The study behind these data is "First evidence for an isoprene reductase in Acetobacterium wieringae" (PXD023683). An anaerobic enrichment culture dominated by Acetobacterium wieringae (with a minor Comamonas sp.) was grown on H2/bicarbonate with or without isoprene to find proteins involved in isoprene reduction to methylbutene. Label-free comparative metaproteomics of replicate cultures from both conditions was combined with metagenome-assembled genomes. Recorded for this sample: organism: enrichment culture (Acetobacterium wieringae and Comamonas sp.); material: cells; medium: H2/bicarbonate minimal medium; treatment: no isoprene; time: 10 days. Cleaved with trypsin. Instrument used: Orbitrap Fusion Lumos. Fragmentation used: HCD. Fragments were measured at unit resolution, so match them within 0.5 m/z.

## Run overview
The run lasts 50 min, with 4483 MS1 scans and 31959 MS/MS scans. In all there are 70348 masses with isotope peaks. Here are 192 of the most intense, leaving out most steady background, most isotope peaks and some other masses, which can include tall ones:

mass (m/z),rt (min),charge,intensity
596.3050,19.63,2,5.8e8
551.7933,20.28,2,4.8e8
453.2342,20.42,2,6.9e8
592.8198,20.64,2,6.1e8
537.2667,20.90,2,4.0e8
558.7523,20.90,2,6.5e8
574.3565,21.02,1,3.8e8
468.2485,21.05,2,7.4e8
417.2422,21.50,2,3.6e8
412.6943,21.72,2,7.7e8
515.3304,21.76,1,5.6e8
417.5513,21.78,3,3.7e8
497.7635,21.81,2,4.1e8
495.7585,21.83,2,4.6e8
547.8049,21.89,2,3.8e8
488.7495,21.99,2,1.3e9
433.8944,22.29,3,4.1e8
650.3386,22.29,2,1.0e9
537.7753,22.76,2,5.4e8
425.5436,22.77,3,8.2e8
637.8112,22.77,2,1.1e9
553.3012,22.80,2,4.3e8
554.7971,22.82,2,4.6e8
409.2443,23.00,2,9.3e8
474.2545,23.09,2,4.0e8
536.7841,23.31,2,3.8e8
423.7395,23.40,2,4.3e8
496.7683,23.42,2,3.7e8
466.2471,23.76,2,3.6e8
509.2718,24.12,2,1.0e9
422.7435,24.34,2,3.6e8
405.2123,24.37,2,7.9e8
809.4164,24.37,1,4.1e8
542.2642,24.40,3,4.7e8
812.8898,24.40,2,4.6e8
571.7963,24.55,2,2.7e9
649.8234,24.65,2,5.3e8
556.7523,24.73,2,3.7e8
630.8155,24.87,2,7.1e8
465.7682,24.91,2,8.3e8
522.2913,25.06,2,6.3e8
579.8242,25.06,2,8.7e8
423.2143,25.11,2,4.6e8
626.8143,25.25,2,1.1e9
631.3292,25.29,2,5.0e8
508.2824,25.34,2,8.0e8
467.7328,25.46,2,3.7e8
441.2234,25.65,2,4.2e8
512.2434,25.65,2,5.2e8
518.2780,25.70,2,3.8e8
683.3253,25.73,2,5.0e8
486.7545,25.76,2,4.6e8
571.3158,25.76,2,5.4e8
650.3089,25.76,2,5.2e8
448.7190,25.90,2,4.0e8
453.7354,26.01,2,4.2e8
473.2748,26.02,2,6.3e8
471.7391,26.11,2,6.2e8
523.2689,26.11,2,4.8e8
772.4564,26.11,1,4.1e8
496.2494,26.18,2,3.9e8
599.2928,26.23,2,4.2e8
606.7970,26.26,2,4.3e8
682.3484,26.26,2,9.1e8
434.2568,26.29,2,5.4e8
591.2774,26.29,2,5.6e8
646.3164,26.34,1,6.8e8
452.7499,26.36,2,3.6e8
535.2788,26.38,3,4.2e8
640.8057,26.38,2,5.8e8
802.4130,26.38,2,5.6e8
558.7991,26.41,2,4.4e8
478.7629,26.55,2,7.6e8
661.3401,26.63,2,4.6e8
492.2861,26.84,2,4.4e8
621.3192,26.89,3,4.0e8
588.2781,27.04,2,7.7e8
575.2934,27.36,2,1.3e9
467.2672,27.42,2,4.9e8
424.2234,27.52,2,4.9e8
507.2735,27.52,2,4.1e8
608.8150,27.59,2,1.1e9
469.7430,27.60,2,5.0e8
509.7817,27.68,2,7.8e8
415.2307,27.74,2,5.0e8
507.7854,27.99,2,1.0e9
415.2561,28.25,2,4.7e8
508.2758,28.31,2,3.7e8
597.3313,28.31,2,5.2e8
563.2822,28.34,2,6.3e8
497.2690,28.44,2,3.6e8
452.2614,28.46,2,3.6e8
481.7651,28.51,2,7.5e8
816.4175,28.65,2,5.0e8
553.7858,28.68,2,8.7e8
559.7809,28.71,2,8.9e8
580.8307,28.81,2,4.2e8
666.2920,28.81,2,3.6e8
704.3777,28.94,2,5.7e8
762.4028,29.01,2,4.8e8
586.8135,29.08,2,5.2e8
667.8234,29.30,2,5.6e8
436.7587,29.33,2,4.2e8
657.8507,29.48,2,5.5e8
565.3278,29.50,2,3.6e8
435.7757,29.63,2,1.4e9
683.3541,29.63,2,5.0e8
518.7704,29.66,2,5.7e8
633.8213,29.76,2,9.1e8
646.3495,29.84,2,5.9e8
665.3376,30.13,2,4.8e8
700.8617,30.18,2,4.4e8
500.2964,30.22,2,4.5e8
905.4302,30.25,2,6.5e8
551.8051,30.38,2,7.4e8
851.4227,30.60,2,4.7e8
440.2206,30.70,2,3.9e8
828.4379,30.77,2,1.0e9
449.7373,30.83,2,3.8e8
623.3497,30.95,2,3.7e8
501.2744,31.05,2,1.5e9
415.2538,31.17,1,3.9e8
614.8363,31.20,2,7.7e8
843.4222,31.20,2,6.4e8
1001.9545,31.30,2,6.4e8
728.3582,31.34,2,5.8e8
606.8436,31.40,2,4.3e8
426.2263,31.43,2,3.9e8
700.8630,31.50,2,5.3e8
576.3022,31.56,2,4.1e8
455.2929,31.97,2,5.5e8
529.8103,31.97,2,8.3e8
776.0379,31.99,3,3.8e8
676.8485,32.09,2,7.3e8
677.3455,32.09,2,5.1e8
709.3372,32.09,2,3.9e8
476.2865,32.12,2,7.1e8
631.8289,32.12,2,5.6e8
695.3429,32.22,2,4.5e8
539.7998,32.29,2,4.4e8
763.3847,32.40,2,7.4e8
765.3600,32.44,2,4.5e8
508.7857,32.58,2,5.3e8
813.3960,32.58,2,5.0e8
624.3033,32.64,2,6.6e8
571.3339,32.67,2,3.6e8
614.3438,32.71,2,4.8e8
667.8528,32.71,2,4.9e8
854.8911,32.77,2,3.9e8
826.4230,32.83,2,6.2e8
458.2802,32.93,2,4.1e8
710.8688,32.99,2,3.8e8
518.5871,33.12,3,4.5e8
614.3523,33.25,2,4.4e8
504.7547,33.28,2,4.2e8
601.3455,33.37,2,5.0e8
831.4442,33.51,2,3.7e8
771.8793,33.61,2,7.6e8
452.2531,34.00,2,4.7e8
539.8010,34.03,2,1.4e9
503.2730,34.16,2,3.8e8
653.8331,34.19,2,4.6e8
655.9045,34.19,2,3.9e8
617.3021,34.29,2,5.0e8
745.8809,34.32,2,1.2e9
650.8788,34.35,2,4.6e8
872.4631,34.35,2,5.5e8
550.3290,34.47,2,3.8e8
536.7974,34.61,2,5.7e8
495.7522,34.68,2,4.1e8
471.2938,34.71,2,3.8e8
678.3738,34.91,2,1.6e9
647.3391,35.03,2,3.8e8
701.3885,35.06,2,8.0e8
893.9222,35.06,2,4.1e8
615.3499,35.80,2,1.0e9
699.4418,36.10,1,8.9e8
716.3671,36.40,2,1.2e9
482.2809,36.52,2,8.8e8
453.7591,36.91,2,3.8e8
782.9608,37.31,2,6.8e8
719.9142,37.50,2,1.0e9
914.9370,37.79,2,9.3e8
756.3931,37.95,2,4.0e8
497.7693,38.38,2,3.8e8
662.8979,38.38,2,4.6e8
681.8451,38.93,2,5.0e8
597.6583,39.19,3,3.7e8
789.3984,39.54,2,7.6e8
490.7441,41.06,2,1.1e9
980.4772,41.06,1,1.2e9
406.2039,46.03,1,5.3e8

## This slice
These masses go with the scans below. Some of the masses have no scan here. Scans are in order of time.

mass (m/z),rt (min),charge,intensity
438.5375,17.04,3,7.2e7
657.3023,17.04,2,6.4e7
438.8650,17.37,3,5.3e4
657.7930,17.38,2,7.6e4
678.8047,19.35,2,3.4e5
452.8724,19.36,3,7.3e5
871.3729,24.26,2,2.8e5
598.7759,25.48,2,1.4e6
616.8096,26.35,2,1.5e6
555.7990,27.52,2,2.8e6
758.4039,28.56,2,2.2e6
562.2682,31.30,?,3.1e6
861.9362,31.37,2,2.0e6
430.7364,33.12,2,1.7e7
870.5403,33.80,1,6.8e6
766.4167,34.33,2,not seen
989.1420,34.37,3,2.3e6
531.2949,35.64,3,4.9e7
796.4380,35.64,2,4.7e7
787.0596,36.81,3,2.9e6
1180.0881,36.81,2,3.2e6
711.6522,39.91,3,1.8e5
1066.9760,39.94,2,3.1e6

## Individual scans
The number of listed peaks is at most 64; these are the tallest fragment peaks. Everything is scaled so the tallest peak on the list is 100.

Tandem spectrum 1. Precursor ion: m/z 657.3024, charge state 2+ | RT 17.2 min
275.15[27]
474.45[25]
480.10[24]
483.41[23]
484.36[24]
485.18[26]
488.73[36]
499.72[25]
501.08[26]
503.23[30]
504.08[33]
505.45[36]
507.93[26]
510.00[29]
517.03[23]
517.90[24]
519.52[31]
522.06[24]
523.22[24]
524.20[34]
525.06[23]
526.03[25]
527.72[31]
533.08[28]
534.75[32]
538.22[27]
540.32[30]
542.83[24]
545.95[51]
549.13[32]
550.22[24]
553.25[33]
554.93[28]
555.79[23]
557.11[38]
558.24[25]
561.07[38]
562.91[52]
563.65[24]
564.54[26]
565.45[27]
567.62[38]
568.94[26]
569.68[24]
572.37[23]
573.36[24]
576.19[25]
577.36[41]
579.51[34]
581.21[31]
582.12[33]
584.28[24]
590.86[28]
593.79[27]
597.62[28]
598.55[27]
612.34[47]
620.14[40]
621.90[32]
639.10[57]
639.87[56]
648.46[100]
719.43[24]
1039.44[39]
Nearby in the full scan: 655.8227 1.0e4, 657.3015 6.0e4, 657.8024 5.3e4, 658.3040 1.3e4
Leading candidate: EAEQHAEEDKK
Est. probability: 0.99
Peak identities:
275.15[27] y2
474.45[25] none
480.10[24] none
483.41[23] none
484.36[24] none
485.18[26] none
488.73[36] none
499.72[25] none
501.08[26] none
503.23[30] none
504.08[33] none
505.45[36] none
507.93[26] none
510.00[29] none
517.03[23] none
517.90[24] none
519.52[31] y4
522.06[24] none
523.22[24] none
524.20[34] none
525.06[23] none
526.03[25] none
527.72[31] none
533.08[28] none
534.75[32] none
538.22[27] none
540.32[30] none
542.83[24] none
545.95[51] none
549.13[32] none
550.22[24] none
553.25[33] none
554.93[28] none
555.79[23] none
557.11[38] none
558.24[25] none
561.07[38] none
562.91[52] none
563.65[24] none
564.54[26] none
565.45[27] none
567.62[38] none
568.94[26] none
569.68[24] none
572.37[23] none
573.36[24] none
576.19[25] none
577.36[41] b5-H2O
579.51[34] none
581.21[31] none
582.12[33] none
584.28[24] none
590.86[28] none
593.79[27] none
597.62[28] none
598.55[27] none
612.34[47] none
620.14[40] none
621.90[32] none
639.10[57] none
639.87[56] none
648.46[100] none
719.43[24] y6
1039.44[39] b9

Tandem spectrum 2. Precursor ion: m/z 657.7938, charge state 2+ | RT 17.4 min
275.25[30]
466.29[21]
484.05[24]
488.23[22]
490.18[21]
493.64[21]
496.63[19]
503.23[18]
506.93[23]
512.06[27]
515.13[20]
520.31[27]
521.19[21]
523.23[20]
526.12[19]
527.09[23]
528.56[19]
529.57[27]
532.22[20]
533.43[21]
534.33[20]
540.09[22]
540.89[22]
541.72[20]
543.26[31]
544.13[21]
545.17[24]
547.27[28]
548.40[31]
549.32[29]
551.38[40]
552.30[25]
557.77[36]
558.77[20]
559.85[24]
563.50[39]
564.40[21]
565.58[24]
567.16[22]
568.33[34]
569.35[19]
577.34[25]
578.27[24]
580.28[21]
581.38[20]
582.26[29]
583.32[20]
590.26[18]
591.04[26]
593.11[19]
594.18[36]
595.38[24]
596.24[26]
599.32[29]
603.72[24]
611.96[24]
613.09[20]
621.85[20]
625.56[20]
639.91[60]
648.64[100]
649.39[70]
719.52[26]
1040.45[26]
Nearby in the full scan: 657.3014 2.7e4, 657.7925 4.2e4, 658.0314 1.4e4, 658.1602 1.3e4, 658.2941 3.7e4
Leading candidate: EAEQ(deam)HAEEDKK
Est. probability: 0.90
Peak identities:
275.25[30] y2
466.29[21] none
484.05[24] none
488.23[22] none
490.18[21] none
493.64[21] none
496.63[19] none
503.23[18] none
506.93[23] none
512.06[27] none
515.13[20] none
520.31[27] none
521.19[21] none
523.23[20] none
526.12[19] none
527.09[23] none
528.56[19] none
529.57[27] none
532.22[20] none
533.43[21] none
534.33[20] none
540.09[22] none
540.89[22] none
541.72[20] none
543.26[31] none
544.13[21] none
545.17[24] none
547.27[28] none
548.40[31] none
549.32[29] none
551.38[40] none
552.30[25] none
557.77[36] y9(2+)
558.77[20] none
559.85[24] none
563.50[39] none
564.40[21] none
565.58[24] none
567.16[22] none
568.33[34] none
569.35[19] none
577.34[25] none
578.27[24] none
580.28[21] none
581.38[20] none
582.26[29] none
583.32[20] none
590.26[18] none
591.04[26] none
593.11[19] none
594.18[36] none
595.38[24] none
596.24[26] b5
599.32[29] none
603.72[24] none
611.96[24] none
613.09[20] none
621.85[20] none
625.56[20] none
639.91[60] none
648.64[100] none
649.39[70] none
719.52[26] y6
1040.45[26] b9

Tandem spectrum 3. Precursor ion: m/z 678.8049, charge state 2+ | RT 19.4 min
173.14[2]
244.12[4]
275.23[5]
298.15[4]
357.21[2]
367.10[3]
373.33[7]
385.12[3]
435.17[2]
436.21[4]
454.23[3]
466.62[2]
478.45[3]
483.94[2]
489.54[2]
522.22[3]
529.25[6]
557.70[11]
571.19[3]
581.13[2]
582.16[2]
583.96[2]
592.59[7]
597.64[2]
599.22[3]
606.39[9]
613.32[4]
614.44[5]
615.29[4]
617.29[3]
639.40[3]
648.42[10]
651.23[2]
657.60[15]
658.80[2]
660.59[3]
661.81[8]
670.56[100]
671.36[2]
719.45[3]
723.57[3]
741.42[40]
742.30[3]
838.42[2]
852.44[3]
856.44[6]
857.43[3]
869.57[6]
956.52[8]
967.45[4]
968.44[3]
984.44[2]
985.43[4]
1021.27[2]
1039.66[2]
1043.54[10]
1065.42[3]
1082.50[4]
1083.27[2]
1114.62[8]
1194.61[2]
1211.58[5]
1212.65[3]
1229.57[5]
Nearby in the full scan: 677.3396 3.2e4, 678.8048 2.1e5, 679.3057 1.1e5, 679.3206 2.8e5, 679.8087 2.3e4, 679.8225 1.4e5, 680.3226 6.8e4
Against scan 1, the neutral mass is about 43.00 Da heavier. The peaks in common include that scan's y2 and y6. Shifted by that mass: that scan's b9 to 1082.50.
Leading candidate: (carb)-EAEQHAEEDKK
Est. probability: 0.85
Peak identities:
173.14[2] b1
244.12[4] b2
275.23[5] y2
298.15[4] none
357.21[2] none
367.10[3] none
373.33[7] none
385.12[3] none
435.17[2] none
436.21[4] none
454.23[3] none
466.62[2] none
478.45[3] none
483.94[2] none
489.54[2] none
522.22[3] none
529.25[6] none
557.70[11] y9(2+)
571.19[3] none
581.13[2] none
582.16[2] none
583.96[2] none
592.59[7] none
597.64[2] none
599.22[3] none
606.39[9] none
613.32[4] none
614.44[5] none
615.29[4] none
617.29[3] none
639.40[3] none
648.42[10] y5
651.23[2] none
657.60[15] none
658.80[2] none
660.59[3] none
661.81[8] none
670.56[100] none
671.36[2] none
719.45[3] y6
723.57[3] none
741.42[40] none
742.30[3] none
838.42[2] none
852.44[3] none
856.44[6] y7
857.43[3] y7 isotope
869.57[6] none
956.52[8] none
967.45[4] none
968.44[3] none
984.44[2] none
985.43[4] none
1021.27[2] none
1039.66[2] none
1043.54[10] none
1065.42[3] b9-NH3
1082.50[4] b9
1083.27[2] none
1114.62[8] none
1194.61[2] none
1211.58[5] none
1212.65[3] none
1229.57[5] none

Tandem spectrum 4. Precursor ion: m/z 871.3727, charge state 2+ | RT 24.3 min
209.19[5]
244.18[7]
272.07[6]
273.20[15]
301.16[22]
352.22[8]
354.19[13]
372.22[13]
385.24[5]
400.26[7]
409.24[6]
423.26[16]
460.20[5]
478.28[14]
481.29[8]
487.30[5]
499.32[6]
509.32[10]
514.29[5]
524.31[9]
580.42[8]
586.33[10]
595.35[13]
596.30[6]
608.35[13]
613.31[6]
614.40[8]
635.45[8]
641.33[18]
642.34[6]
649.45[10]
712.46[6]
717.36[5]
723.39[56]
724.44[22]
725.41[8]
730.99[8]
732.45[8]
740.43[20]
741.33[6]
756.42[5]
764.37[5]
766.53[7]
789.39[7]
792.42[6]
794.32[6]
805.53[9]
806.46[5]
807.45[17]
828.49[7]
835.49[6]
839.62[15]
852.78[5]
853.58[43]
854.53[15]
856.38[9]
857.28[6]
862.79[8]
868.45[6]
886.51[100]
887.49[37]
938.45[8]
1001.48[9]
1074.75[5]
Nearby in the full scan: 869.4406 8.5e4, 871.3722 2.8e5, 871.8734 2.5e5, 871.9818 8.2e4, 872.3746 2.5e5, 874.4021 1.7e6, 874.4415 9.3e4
Leading candidate: EGNFFEMFNQHADR
Est. probability: 0.35
Peak identities:
209.19[5] none
244.18[7] none
272.07[6] none
273.20[15] a3 or y2-NH3
301.16[22] b3
352.22[8] none
354.19[13] none
372.22[13] none
385.24[5] none
400.26[7] none
409.24[6] none
423.26[16] none
460.20[5] none
478.28[14] none
481.29[8] y4-NH3
487.30[5] none
499.32[6] none
509.32[10] none
514.29[5] none
524.31[9] none
580.42[8] none
586.33[10] none
595.35[13] b5
596.30[6] b5 isotope
608.35[13] y5-H2O
613.31[6] none
614.40[8] none
635.45[8] none
641.33[18] none
642.34[6] none
649.45[10] none
712.46[6] none
717.36[5] none
723.39[56] y6-NH3
724.44[22] none
725.41[8] none
730.99[8] none
732.45[8] none
740.43[20] y6
741.33[6] y6 isotope
756.42[5] none
764.37[5] none
766.53[7] none
789.39[7] none
792.42[6] none
794.32[6] none
805.53[9] none
806.46[5] none
807.45[17] none
828.49[7] none
835.49[6] none
839.62[15] none
852.78[5] none
853.58[43] none
854.53[15] none
856.38[9] none
857.28[6] none
862.79[8] none
868.45[6] none
886.51[100] none
887.49[37] y7
938.45[8] none
1001.48[9] y8-NH3
1074.75[5] none

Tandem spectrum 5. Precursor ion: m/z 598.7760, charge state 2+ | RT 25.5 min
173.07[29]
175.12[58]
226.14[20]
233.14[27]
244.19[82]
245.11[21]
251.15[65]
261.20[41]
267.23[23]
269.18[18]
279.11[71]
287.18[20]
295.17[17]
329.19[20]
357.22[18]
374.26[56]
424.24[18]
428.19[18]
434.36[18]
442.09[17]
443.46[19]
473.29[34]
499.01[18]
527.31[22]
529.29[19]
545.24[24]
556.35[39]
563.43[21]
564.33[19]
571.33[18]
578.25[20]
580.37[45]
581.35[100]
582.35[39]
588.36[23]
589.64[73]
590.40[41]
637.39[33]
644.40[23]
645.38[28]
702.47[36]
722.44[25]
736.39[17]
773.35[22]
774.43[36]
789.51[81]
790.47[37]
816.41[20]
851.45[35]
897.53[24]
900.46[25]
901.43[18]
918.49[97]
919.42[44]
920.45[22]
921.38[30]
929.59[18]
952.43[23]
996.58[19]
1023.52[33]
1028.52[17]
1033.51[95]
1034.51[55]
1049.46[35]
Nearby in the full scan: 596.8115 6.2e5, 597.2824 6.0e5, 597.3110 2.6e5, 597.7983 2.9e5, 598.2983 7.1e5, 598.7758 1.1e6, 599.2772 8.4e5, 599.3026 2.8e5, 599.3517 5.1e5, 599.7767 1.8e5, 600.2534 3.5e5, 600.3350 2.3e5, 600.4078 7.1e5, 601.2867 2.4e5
Leading candidate: YDESNDVLNK
Est. probability: 0.99
Peak identities:
173.07[29] none
175.12[58] none
226.14[20] none
233.14[27] none
244.19[82] none
245.11[21] none
251.15[65] a2
261.20[41] y2
267.23[23] none
269.18[18] none
279.11[71] b2
287.18[20] none
295.17[17] none
329.19[20] none
357.22[18] y3-NH3
374.26[56] y3
424.24[18] none
428.19[18] none
434.36[18] none
442.09[17] none
443.46[19] none
473.29[34] y4
499.01[18] none
527.31[22] none
529.29[19] none
545.24[24] none
556.35[39] none
563.43[21] none
564.33[19] none
571.33[18] y5-NH3
578.25[20] none
580.37[45] none
581.35[100] none
582.35[39] none
588.36[23] y5
589.64[73] prec-H2O(2+)
590.40[41] none
637.39[33] none
644.40[23] none
645.38[28] none
702.47[36] y6
722.44[25] none
736.39[17] none
773.35[22] none
774.43[36] none
789.51[81] y7
790.47[37] y7 isotope
816.41[20] none
851.45[35] none
897.53[24] none
900.46[25] y8-H2O
901.43[18] none
918.49[97] y8
919.42[44] y8 isotope
920.45[22] none
921.38[30] none
929.59[18] none
952.43[23] none
996.58[19] none
1023.52[33] none
1028.52[17] none
1033.51[95] y9
1034.51[55] y9 isotope
1049.46[35] none

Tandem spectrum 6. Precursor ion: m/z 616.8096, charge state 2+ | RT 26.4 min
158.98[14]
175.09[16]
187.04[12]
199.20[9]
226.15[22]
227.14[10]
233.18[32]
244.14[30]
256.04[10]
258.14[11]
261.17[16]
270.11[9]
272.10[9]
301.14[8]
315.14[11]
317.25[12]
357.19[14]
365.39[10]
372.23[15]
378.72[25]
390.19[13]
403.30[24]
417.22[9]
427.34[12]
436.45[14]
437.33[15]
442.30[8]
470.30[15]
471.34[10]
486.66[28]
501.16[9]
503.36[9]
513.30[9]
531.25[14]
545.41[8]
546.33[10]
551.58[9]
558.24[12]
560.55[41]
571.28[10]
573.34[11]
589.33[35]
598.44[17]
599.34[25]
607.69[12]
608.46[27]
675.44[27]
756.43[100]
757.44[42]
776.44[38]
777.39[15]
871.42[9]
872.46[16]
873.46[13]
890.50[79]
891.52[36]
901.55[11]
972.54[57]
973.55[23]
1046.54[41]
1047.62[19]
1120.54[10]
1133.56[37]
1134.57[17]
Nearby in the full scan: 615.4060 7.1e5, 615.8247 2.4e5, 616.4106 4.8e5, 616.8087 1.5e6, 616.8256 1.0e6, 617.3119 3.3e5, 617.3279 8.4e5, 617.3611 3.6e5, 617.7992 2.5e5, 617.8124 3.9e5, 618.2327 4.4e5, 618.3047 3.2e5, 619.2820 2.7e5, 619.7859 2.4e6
Leading candidate: VSGVNTEEIER
Est. probability: 0.99
Peak identities:
158.98[14] none
175.09[16] y1
187.04[12] b2
199.20[9] none
226.15[22] b3-H2O
227.14[10] none
233.18[32] none
244.14[30] b3
256.04[10] none
258.14[11] none
261.17[16] none
270.11[9] none
272.10[9] none
301.14[8] none
315.14[11] a4
317.25[12] none
357.19[14] none
365.39[10] none
372.23[15] none
378.72[25] none
390.19[13] none
403.30[24] none
417.22[9] y3
427.34[12] none
436.45[14] none
437.33[15] none
442.30[8] none
470.30[15] none
471.34[10] none
486.66[28] none
501.16[9] none
503.36[9] none
513.30[9] none
531.25[14] none
545.41[8] none
546.33[10] y4
551.58[9] none
558.24[12] b6
560.55[41] none
571.28[10] none
573.34[11] none
589.33[35] none
598.44[17] none
599.34[25] none
607.69[12] prec-H2O(2+)
608.46[27] none
675.44[27] y5
756.43[100] none
757.44[42] none
776.44[38] y6
777.39[15] y6 isotope
871.42[9] none
872.46[16] y7-H2O
873.46[13] none
890.50[79] y7
891.52[36] y7 isotope
901.55[11] none
972.54[57] y8-NH3
973.55[23] y8-NH3 isotope
1046.54[41] y9
1047.62[19] y9 isotope
1120.54[10] none
1133.56[37] y10
1134.57[17] y10 isotope

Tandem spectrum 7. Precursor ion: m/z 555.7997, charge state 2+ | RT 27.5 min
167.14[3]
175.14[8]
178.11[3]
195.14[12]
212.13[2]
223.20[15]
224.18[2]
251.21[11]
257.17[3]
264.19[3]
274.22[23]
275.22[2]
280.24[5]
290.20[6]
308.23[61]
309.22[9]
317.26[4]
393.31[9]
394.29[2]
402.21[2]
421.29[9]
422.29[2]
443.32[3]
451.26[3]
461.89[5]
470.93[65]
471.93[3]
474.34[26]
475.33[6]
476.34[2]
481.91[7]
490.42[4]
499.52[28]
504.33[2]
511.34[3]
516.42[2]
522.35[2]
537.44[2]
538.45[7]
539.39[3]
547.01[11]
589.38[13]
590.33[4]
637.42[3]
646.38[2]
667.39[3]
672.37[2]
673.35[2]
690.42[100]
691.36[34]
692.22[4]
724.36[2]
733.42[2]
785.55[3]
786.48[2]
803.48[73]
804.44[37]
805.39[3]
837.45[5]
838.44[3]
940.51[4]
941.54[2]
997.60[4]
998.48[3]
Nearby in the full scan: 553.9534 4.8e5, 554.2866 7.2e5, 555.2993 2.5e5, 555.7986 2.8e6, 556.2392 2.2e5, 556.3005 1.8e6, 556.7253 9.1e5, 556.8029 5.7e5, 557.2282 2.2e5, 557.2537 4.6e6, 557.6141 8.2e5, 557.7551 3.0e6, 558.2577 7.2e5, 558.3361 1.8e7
Leading candidate: LGHITDAEVR
Est. probability: 0.99
Peak identities:
167.14[3] none
175.14[8] y1
178.11[3] none
195.14[12] none
212.13[2] none
223.20[15] none
224.18[2] none
251.21[11] none
257.17[3] y2-NH3
264.19[3] none
274.22[23] y2
275.22[2] none
280.24[5] a3
290.20[6] b3-H2O
308.23[61] b3
309.22[9] none
317.26[4] none
393.31[9] a4
394.29[2] none
402.21[2] y7(2+)
421.29[9] b4
422.29[2] b4 isotope
443.32[3] none
451.26[3] none
461.89[5] none
470.93[65] y8(2+)
471.93[3] none
474.34[26] y4
475.33[6] y4 isotope
476.34[2] none
481.91[7] none
490.42[4] none
499.52[28] y9(2+)
504.33[2] b5-H2O
511.34[3] none
516.42[2] none
522.35[2] b5
537.44[2] none
538.45[7] none
539.39[3] none
547.01[11] prec-H2O(2+)
589.38[13] y5
590.33[4] y5 isotope
637.42[3] b6
646.38[2] none
667.39[3] none
672.37[2] y6-H2O
673.35[2] none
690.42[100] y6
691.36[34] y6 isotope
692.22[4] none
724.36[2] none
733.42[2] none
785.55[3] y7-H2O
786.48[2] none
803.48[73] y7
804.44[37] y7 isotope
805.39[3] none
837.45[5] b8
838.44[3] b8 isotope
940.51[4] y8
941.54[2] y8 isotope
997.60[4] y9
998.48[3] y9 isotope

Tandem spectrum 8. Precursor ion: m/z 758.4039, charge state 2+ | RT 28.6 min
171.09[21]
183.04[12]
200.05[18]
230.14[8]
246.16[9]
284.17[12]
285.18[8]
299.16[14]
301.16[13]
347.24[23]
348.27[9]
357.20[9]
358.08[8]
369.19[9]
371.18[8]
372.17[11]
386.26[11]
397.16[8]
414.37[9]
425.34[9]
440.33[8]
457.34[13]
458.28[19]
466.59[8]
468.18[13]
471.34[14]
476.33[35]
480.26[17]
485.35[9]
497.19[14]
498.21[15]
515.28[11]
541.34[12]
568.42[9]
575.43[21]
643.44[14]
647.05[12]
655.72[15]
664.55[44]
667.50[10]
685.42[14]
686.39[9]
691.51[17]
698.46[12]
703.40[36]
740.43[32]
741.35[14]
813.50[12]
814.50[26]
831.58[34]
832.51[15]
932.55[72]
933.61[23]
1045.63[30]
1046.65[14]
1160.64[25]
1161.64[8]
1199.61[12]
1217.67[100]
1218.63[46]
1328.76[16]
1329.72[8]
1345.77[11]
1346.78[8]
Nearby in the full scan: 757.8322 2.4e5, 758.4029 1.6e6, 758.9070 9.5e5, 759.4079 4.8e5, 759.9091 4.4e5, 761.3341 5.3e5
Leading candidate: VAQGDLTQQVETVK
Est. probability: 0.99
Peak identities:
171.09[21] b2
183.04[12] none
200.05[18] none
230.14[8] none
246.16[9] y2
284.17[12] none
285.18[8] none
299.16[14] b3
301.16[13] none
347.24[23] y3
348.27[9] none
357.20[9] none
358.08[8] none
369.19[9] none
371.18[8] none
372.17[11] none
386.26[11] none
397.16[8] none
414.37[9] none
425.34[9] none
440.33[8] none
457.34[13] none
458.28[19] y4-H2O
466.59[8] none
468.18[13] none
471.34[14] b5
476.33[35] y4
480.26[17] none
485.35[9] none
497.19[14] none
498.21[15] none
515.28[11] none
541.34[12] none
568.42[9] none
575.43[21] y5
643.44[14] none
647.05[12] none
655.72[15] none
664.55[44] y12-H2O(2+)
667.50[10] none
685.42[14] b7
686.39[9] none
691.51[17] none
698.46[12] none
703.40[36] y6
740.43[32] none
741.35[14] none
813.50[12] b8 or y7-H2O
814.50[26] y7-NH3
831.58[34] y7
832.51[15] y7 isotope
932.55[72] y8
933.61[23] y8 isotope
1045.63[30] y9
1046.65[14] y9 isotope
1160.64[25] y10
1161.64[8] y10 isotope
1199.61[12] y11-H2O
1217.67[100] y11
1218.63[46] y11 isotope
1328.76[16] none
1329.72[8] none
1345.77[11] y12
1346.78[8] y12 isotope

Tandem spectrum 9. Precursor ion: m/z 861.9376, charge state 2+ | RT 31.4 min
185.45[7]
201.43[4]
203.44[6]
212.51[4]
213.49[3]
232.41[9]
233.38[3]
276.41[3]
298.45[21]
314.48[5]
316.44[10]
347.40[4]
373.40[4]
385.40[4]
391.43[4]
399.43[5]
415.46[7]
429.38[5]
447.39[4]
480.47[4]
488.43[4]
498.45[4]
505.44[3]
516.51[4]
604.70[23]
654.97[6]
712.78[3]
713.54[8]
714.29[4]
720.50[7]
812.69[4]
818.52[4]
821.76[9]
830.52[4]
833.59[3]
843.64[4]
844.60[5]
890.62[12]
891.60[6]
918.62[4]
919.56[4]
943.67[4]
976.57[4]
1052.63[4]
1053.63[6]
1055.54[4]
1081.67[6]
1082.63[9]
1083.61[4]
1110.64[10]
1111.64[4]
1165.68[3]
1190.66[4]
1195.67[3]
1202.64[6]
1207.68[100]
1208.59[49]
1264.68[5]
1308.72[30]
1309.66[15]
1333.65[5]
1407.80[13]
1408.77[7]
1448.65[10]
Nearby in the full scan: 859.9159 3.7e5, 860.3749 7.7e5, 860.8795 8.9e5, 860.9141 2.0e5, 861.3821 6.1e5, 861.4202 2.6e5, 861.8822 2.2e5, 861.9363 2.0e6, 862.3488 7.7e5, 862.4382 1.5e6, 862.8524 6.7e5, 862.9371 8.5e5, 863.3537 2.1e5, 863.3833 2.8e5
Leading candidate: TTIVTPGYGLSQSADGR
Est. probability: 0.99
Peak identities:
185.45[7] none
201.43[4] none
203.44[6] none
212.51[4] none
213.49[3] none
232.41[9] y2
233.38[3] none
276.41[3] none
298.45[21] b3-H2O
314.48[5] none
316.44[10] b3
347.40[4] y3
373.40[4] none
385.40[4] none
391.43[4] none
399.43[5] none
415.46[7] b4
429.38[5] none
447.39[4] none
480.47[4] none
488.43[4] none
498.45[4] b5-H2O
505.44[3] y5
516.51[4] b5
604.70[23] y12(2+)
654.97[6] y13(2+)
712.78[3] none
713.54[8] none
714.29[4] none
720.50[7] y7
812.69[4] none
818.52[4] none
821.76[9] none
830.52[4] none
833.59[3] none
843.64[4] none
844.60[5] none
890.62[12] y9 or b9
891.60[6] none
918.62[4] none
919.56[4] none
943.67[4] none
976.57[4] none
1052.63[4] none
1053.63[6] y10
1055.54[4] none
1081.67[6] none
1082.63[9] none
1083.61[4] none
1110.64[10] y11
1111.64[4] y11 isotope
1165.68[3] none
1190.66[4] y12-NH3
1195.67[3] none
1202.64[6] none
1207.68[100] y12
1208.59[49] y12 isotope
1264.68[5] none
1308.72[30] y13
1309.66[15] y13 isotope
1333.65[5] none
1407.80[13] y14
1408.77[7] y14 isotope
1448.65[10] none

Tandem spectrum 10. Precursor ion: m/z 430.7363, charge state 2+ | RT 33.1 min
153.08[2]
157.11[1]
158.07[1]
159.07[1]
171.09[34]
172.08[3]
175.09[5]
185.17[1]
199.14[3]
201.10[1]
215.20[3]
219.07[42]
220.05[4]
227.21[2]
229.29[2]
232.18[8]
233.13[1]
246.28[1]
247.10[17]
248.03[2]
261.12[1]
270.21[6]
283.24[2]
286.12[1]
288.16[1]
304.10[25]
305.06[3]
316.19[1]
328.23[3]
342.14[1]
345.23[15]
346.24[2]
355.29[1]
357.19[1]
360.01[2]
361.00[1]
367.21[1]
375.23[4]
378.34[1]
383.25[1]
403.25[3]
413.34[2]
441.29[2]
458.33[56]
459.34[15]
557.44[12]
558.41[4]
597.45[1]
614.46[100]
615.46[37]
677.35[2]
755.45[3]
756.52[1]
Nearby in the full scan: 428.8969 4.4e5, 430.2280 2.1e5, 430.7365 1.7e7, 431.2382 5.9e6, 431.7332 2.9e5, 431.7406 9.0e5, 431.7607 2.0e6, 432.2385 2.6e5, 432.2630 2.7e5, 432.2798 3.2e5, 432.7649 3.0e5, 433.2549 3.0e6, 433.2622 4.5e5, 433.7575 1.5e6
Leading candidate: DMGVLIGR
Est. probability: 0.99
Peak identities:
153.08[2] none
157.11[1] none
158.07[1] none
159.07[1] none
171.09[34] none
172.08[3] none
175.09[5] y1
185.17[1] none
199.14[3] none
201.10[1] none
215.20[3] y2-NH3
219.07[42] a2
220.05[4] none
227.21[2] none
229.29[2] none
232.18[8] y2
233.13[1] none
246.28[1] none
247.10[17] b2
248.03[2] none
261.12[1] none
270.21[6] none
283.24[2] none
286.12[1] none
288.16[1] none
304.10[25] b3
305.06[3] none
316.19[1] none
328.23[3] y3-NH3
342.14[1] none
345.23[15] y3
346.24[2] none
355.29[1] none
357.19[1] none
360.01[2] none
361.00[1] none
367.21[1] none
375.23[4] a4
378.34[1] none
383.25[1] none
403.25[3] b4
413.34[2] none
441.29[2] y4-NH3
458.33[56] y4
459.34[15] y4 isotope
557.44[12] y5
558.41[4] y5 isotope
597.45[1] none
614.46[100] y6
615.46[37] y6 isotope
677.35[2] none
755.45[3] none
756.52[1] none

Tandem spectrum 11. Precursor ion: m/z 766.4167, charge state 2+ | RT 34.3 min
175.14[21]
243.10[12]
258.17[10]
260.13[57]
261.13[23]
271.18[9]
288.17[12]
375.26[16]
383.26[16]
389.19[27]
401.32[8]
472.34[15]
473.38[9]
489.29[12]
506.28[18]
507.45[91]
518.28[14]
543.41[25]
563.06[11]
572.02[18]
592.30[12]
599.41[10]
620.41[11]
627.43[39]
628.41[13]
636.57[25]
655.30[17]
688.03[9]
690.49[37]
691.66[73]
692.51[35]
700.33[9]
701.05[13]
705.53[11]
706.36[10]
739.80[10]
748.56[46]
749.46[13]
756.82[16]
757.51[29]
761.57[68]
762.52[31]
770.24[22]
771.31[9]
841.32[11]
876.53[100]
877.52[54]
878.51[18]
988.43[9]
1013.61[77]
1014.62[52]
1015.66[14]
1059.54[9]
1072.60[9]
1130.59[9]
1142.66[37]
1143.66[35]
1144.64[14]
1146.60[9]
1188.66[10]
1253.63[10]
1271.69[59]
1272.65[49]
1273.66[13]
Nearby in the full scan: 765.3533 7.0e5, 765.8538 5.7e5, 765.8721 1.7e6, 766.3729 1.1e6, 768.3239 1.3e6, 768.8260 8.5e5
Leading candidate: no reliable match

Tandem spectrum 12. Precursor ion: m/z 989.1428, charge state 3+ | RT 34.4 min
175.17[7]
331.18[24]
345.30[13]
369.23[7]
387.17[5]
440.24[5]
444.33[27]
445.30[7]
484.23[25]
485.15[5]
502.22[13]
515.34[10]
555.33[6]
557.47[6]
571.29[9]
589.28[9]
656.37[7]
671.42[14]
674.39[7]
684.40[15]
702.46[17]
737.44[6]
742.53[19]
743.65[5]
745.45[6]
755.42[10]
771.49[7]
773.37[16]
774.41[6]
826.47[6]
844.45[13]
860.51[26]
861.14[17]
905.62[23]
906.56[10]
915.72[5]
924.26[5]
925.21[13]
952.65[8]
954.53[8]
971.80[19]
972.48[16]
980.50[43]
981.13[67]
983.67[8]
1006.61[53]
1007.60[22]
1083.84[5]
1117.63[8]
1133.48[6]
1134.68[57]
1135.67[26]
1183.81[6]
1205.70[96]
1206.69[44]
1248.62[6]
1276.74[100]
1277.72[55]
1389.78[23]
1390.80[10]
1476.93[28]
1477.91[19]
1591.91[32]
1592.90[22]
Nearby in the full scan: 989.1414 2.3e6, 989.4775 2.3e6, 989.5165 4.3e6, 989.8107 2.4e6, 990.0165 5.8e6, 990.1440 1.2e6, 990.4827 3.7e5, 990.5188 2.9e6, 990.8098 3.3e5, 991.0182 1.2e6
Leading candidate: DINKETVDFGPNFDESEKEPMVLPSK
Est. probability: 0.80
Peak identities:
175.17[7] none
331.18[24] y3
345.30[13] none
369.23[7] none
387.17[5] none
440.24[5] none
444.33[27] y4
445.30[7] y4 isotope
484.23[25] none
485.15[5] none
502.22[13] none
515.34[10] none
555.33[6] none
557.47[6] none
571.29[9] none
589.28[9] none
656.37[7] y6-H2O
671.42[14] none
674.39[7] y6
684.40[15] b6-NH3 or y18(3+)
702.46[17] none
737.44[6] none
742.53[19] none
743.65[5] none
745.45[6] none
755.42[10] none
771.49[7] y7
773.37[16] none
774.41[6] none
826.47[6] none
844.45[13] none
860.51[26] none
861.14[17] none
905.62[23] none
906.56[10] none
915.72[5] none
924.26[5] y16(2+)
925.21[13] none
952.65[8] y17(2+)
954.53[8] none
971.80[19] none
972.48[16] none
980.50[43] none
981.13[67] none
983.67[8] none
1006.61[53] none
1007.60[22] none
1083.84[5] y19(2+)
1117.63[8] none
1133.48[6] y20(2+)
1134.68[57] none
1135.67[26] none
1183.81[6] y21(2+)
1205.70[96] none
1206.69[44] none
1248.62[6] none
1276.74[100] none
1277.72[55] none
1389.78[23] none
1390.80[10] none
1476.93[28] none
1477.91[19] none
1591.91[32] none
1592.90[22] none

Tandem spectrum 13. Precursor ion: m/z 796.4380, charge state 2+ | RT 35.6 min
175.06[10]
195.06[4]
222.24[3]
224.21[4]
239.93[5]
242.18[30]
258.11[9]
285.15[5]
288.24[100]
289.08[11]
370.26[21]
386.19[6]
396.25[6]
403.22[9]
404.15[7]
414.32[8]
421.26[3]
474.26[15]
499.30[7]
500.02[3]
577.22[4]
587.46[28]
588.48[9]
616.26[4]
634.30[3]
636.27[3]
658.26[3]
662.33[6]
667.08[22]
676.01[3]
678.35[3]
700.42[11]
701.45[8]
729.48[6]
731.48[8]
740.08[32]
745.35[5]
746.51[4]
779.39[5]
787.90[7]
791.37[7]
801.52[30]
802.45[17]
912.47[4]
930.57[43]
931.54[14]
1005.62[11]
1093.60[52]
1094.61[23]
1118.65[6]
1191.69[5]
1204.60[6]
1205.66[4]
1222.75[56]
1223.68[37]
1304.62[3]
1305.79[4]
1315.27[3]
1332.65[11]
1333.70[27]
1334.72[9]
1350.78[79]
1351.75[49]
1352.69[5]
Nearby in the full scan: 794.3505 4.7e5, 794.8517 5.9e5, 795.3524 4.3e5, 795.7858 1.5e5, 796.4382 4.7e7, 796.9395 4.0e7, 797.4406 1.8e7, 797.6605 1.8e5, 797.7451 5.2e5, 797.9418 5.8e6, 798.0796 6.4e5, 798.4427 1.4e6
Leading candidate: LKQEYETLLADIR
Est. probability: 0.99
Peak identities:
175.06[10] y1
195.06[4] none
222.24[3] none
224.21[4] b2-H2O
239.93[5] none
242.18[30] b2
258.11[9] none
285.15[5] none
288.24[100] y2
289.08[11] none
370.26[21] b3
386.19[6] y3-NH3
396.25[6] b6(2+)
403.22[9] y3
404.15[7] none
414.32[8] none
421.26[3] none
474.26[15] y4
499.30[7] b4
500.02[3] none
577.22[4] none
587.46[28] y5
588.48[9] y5 isotope
616.26[4] none
634.30[3] a5
636.27[3] none
658.26[3] none
662.33[6] b5
667.08[22] y11-H2O(2+)
676.01[3] y11(2+)
678.35[3] none
700.42[11] y6
701.45[8] none
729.48[6] none
731.48[8] none
740.08[32] y12(2+)
745.35[5] none
746.51[4] none
779.39[5] none
787.90[7] none
791.37[7] b6
801.52[30] y7
802.45[17] y7 isotope
912.47[4] y8-H2O
930.57[43] y8
931.54[14] y8 isotope
1005.62[11] b8
1093.60[52] y9
1094.61[23] y9 isotope
1118.65[6] b9
1191.69[5] none
1204.60[6] y10-H2O
1205.66[4] none
1222.75[56] y10
1223.68[37] y10 isotope
1304.62[3] b11
1305.79[4] none
1315.27[3] none
1332.65[11] y11-H2O
1333.70[27] y11-NH3
1334.72[9] y11-NH3 isotope
1350.78[79] y11
1351.75[49] y11 isotope
1352.69[5] none

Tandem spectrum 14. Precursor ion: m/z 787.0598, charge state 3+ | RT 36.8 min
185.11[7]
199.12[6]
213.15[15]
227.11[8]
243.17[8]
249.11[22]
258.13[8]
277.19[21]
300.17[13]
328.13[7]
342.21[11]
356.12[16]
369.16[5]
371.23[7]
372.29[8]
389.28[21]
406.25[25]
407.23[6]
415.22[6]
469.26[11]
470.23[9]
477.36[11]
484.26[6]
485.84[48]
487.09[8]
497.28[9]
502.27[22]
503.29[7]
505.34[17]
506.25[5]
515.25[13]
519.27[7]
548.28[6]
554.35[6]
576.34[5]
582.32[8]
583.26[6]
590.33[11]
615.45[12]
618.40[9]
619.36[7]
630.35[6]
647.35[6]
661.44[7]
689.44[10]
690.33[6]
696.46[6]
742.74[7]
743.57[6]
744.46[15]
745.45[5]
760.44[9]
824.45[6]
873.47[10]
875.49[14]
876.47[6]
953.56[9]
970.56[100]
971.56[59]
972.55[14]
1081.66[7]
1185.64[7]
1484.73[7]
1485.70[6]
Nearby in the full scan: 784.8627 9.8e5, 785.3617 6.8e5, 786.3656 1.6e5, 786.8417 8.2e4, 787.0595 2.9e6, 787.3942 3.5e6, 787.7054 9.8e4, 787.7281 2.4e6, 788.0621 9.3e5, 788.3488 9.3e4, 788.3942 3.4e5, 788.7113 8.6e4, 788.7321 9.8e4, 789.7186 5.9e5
Leading candidate: YLEVLAADPDSSQPEEILNQK
Est. probability: 0.99
Peak identities:
185.11[7] none
199.12[6] none
213.15[15] none
227.11[8] none
243.17[8] none
249.11[22] a2
258.13[8] y2-NH3
277.19[21] b2
300.17[13] none
328.13[7] none
342.21[11] none
356.12[16] none
369.16[5] none
371.23[7] y3-H2O
372.29[8] none
389.28[21] y3
406.25[25] b3
407.23[6] b3 isotope
415.22[6] none
469.26[11] none
470.23[9] none
477.36[11] a4
484.26[6] y4-H2O
485.84[48] y8(2+)
487.09[8] none
497.28[9] none
502.27[22] y4
503.29[7] y4 isotope
505.34[17] b4
506.25[5] b4 isotope
515.25[13] none
519.27[7] none
548.28[6] none
554.35[6] none
576.34[5] none
582.32[8] none
583.26[6] none
590.33[11] a5
615.45[12] y5
618.40[9] b5
619.36[7] none
630.35[6] none
647.35[6] none
661.44[7] a6
689.44[10] b6
690.33[6] none
696.46[6] none
742.74[7] none
743.57[6] none
744.46[15] y6
745.45[5] y6 isotope
760.44[9] b7
824.45[6] none
873.47[10] y7
875.49[14] b8
876.47[6] b8 isotope
953.56[9] y8-NH3
970.56[100] y8
971.56[59] y8 isotope
972.55[14] none
1081.66[7] y9-NH3
1185.64[7] y10
1484.73[7] y13
1485.70[6] y13 isotope

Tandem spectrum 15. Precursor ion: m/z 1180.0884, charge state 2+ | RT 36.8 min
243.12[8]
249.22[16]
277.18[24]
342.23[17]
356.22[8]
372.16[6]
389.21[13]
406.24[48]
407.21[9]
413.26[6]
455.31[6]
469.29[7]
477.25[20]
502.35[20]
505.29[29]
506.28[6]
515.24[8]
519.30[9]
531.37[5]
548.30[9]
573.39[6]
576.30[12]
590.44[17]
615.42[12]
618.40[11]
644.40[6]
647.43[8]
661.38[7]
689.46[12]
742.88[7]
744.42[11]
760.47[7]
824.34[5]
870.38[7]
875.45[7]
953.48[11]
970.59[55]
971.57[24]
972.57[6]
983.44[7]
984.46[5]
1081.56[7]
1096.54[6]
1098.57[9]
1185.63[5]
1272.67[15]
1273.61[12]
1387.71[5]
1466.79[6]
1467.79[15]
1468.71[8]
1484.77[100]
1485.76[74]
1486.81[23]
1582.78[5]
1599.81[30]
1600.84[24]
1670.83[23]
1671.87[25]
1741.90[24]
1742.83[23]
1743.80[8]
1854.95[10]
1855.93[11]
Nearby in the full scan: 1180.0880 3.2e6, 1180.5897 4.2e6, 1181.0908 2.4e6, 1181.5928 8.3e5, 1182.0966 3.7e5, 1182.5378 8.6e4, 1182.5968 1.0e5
Same neutral mass as scan 14, in a different charge state and at about the same time. Shared peaks include that scan's b8, y3, y4, y5, y6, y8, y10 and y13.
Leading candidate: YLEVLAADPDSSQPEEILNQK
Est. probability: 0.99
Peak identities:
243.12[8] none
249.22[16] a2
277.18[24] b2
342.23[17] none
356.22[8] none
372.16[6] y3-NH3
389.21[13] y3
406.24[48] b3
407.21[9] b3 isotope
413.26[6] none
455.31[6] none
469.29[7] none
477.25[20] a4
502.35[20] y4
505.29[29] b4
506.28[6] b4 isotope
515.24[8] none
519.30[9] none
531.37[5] none
548.30[9] none
573.39[6] none
576.30[12] none
590.44[17] a5
615.42[12] y5
618.40[11] b5
644.40[6] none
647.43[8] none
661.38[7] a6
689.46[12] b6
742.88[7] y13(2+)
744.42[11] y6
760.47[7] b7
824.34[5] none
870.38[7] none
875.45[7] b8
953.48[11] y8-NH3
970.59[55] y8
971.57[24] y8 isotope
972.57[6] b9
983.44[7] none
984.46[5] none
1081.56[7] y9-NH3
1096.54[6] none
1098.57[9] y9
1185.63[5] y10
1272.67[15] y11
1273.61[12] y11 isotope
1387.71[5] y12
1466.79[6] y13-H2O
1467.79[15] y13-NH3
1468.71[8] none
1484.77[100] y13
1485.76[74] y13 isotope
1486.81[23] none
1582.78[5] y14-NH3
1599.81[30] y14
1600.84[24] y14 isotope
1670.83[23] y15
1671.87[25] y15 isotope
1741.90[24] y16
1742.83[23] y16 isotope
1743.80[8] none
1854.95[10] y17
1855.93[11] y17 isotope

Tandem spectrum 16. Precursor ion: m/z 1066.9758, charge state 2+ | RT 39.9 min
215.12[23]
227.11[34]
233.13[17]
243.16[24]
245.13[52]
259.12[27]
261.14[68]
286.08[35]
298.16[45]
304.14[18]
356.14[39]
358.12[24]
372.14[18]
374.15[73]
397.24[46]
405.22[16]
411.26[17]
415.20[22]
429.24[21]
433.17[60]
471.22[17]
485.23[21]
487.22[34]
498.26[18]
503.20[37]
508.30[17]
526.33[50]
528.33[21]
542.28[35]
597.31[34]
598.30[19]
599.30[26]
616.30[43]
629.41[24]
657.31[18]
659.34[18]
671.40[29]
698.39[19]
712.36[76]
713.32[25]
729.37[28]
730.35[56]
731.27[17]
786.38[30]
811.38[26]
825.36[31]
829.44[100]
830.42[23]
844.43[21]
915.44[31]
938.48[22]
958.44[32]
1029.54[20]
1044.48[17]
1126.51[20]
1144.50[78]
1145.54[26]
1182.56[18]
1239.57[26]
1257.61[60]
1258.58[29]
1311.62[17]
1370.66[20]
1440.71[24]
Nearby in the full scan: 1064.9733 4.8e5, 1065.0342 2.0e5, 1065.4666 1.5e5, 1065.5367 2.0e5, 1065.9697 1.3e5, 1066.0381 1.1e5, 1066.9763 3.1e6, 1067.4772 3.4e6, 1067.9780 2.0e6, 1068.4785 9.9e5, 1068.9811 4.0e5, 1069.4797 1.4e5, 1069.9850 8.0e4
Leading candidate: MTAEPEAVEADLLEDEEIE
Est. probability: 0.99
Peak identities:
215.12[23] b2-H2O
227.11[34] none
233.13[17] b2
243.16[24] y2-H2O
245.13[52] none
259.12[27] none
261.14[68] y2
286.08[35] b3-H2O
298.16[45] none
304.14[18] b3
356.14[39] none
358.12[24] none
372.14[18] y3-H2O
374.15[73] none
397.24[46] none
405.22[16] a4
411.26[17] none
415.20[22] b4-H2O
429.24[21] none
433.17[60] b4
471.22[17] none
485.23[21] none
487.22[34] none
498.26[18] none
503.20[37] none
508.30[17] none
526.33[50] none
528.33[21] none
542.28[35] none
597.31[34] none
598.30[19] none
599.30[26] none
616.30[43] y5-H2O
629.41[24] none
657.31[18] none
659.34[18] b6
671.40[29] none
698.39[19] none
712.36[76] b7-H2O
713.32[25] b7-H2O isotope
729.37[28] none
730.35[56] b7
731.27[17] b7 isotope
786.38[30] none
811.38[26] b8-H2O
825.36[31] none
829.44[100] b8
830.42[23] b8 isotope
844.43[21] none
915.44[31] none
938.48[22] none
958.44[32] b9
1029.54[20] b10
1044.48[17] none
1126.51[20] b11-H2O
1144.50[78] b11
1145.54[26] b11 isotope
1182.56[18] none
1239.57[26] b12-H2O
1257.61[60] b12
1258.58[29] b12 isotope
1311.62[17] none
1370.66[20] b13
1440.71[24] none

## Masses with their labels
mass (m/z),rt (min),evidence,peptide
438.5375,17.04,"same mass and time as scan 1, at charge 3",EAEQHAEEDKK
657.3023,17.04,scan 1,EAEQHAEEDKK
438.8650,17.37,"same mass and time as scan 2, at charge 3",EAEQ(deam)HAEEDKK
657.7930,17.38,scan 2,EAEQ(deam)HAEEDKK
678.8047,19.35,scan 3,(carb)-EAEQHAEEDKK
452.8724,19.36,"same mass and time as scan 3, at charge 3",(carb)-EAEQHAEEDKK
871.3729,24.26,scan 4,EGNFFEMFNQHADR (only a guess)
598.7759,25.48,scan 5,YDESNDVLNK
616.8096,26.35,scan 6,VSGVNTEEIER
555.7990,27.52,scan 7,LGHITDAEVR
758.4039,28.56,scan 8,VAQGDLTQQVETVK
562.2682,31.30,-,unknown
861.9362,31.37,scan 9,TTIVTPGYGLSQSADGR
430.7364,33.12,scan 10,DMGVLIGR
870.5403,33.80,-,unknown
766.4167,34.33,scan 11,unknown
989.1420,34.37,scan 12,DINKETVDFGPNFDESEKEPMVLPSK (uncertain)
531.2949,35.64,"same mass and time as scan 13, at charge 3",LKQEYETLLADIR
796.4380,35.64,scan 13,LKQEYETLLADIR
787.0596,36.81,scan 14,YLEVLAADPDSSQPEEILNQK
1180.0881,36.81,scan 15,YLEVLAADPDSSQPEEILNQK
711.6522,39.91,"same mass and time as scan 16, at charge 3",MTAEPEAVEADLLEDEEIE
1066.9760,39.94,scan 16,MTAEPEAVEADLLEDEEIE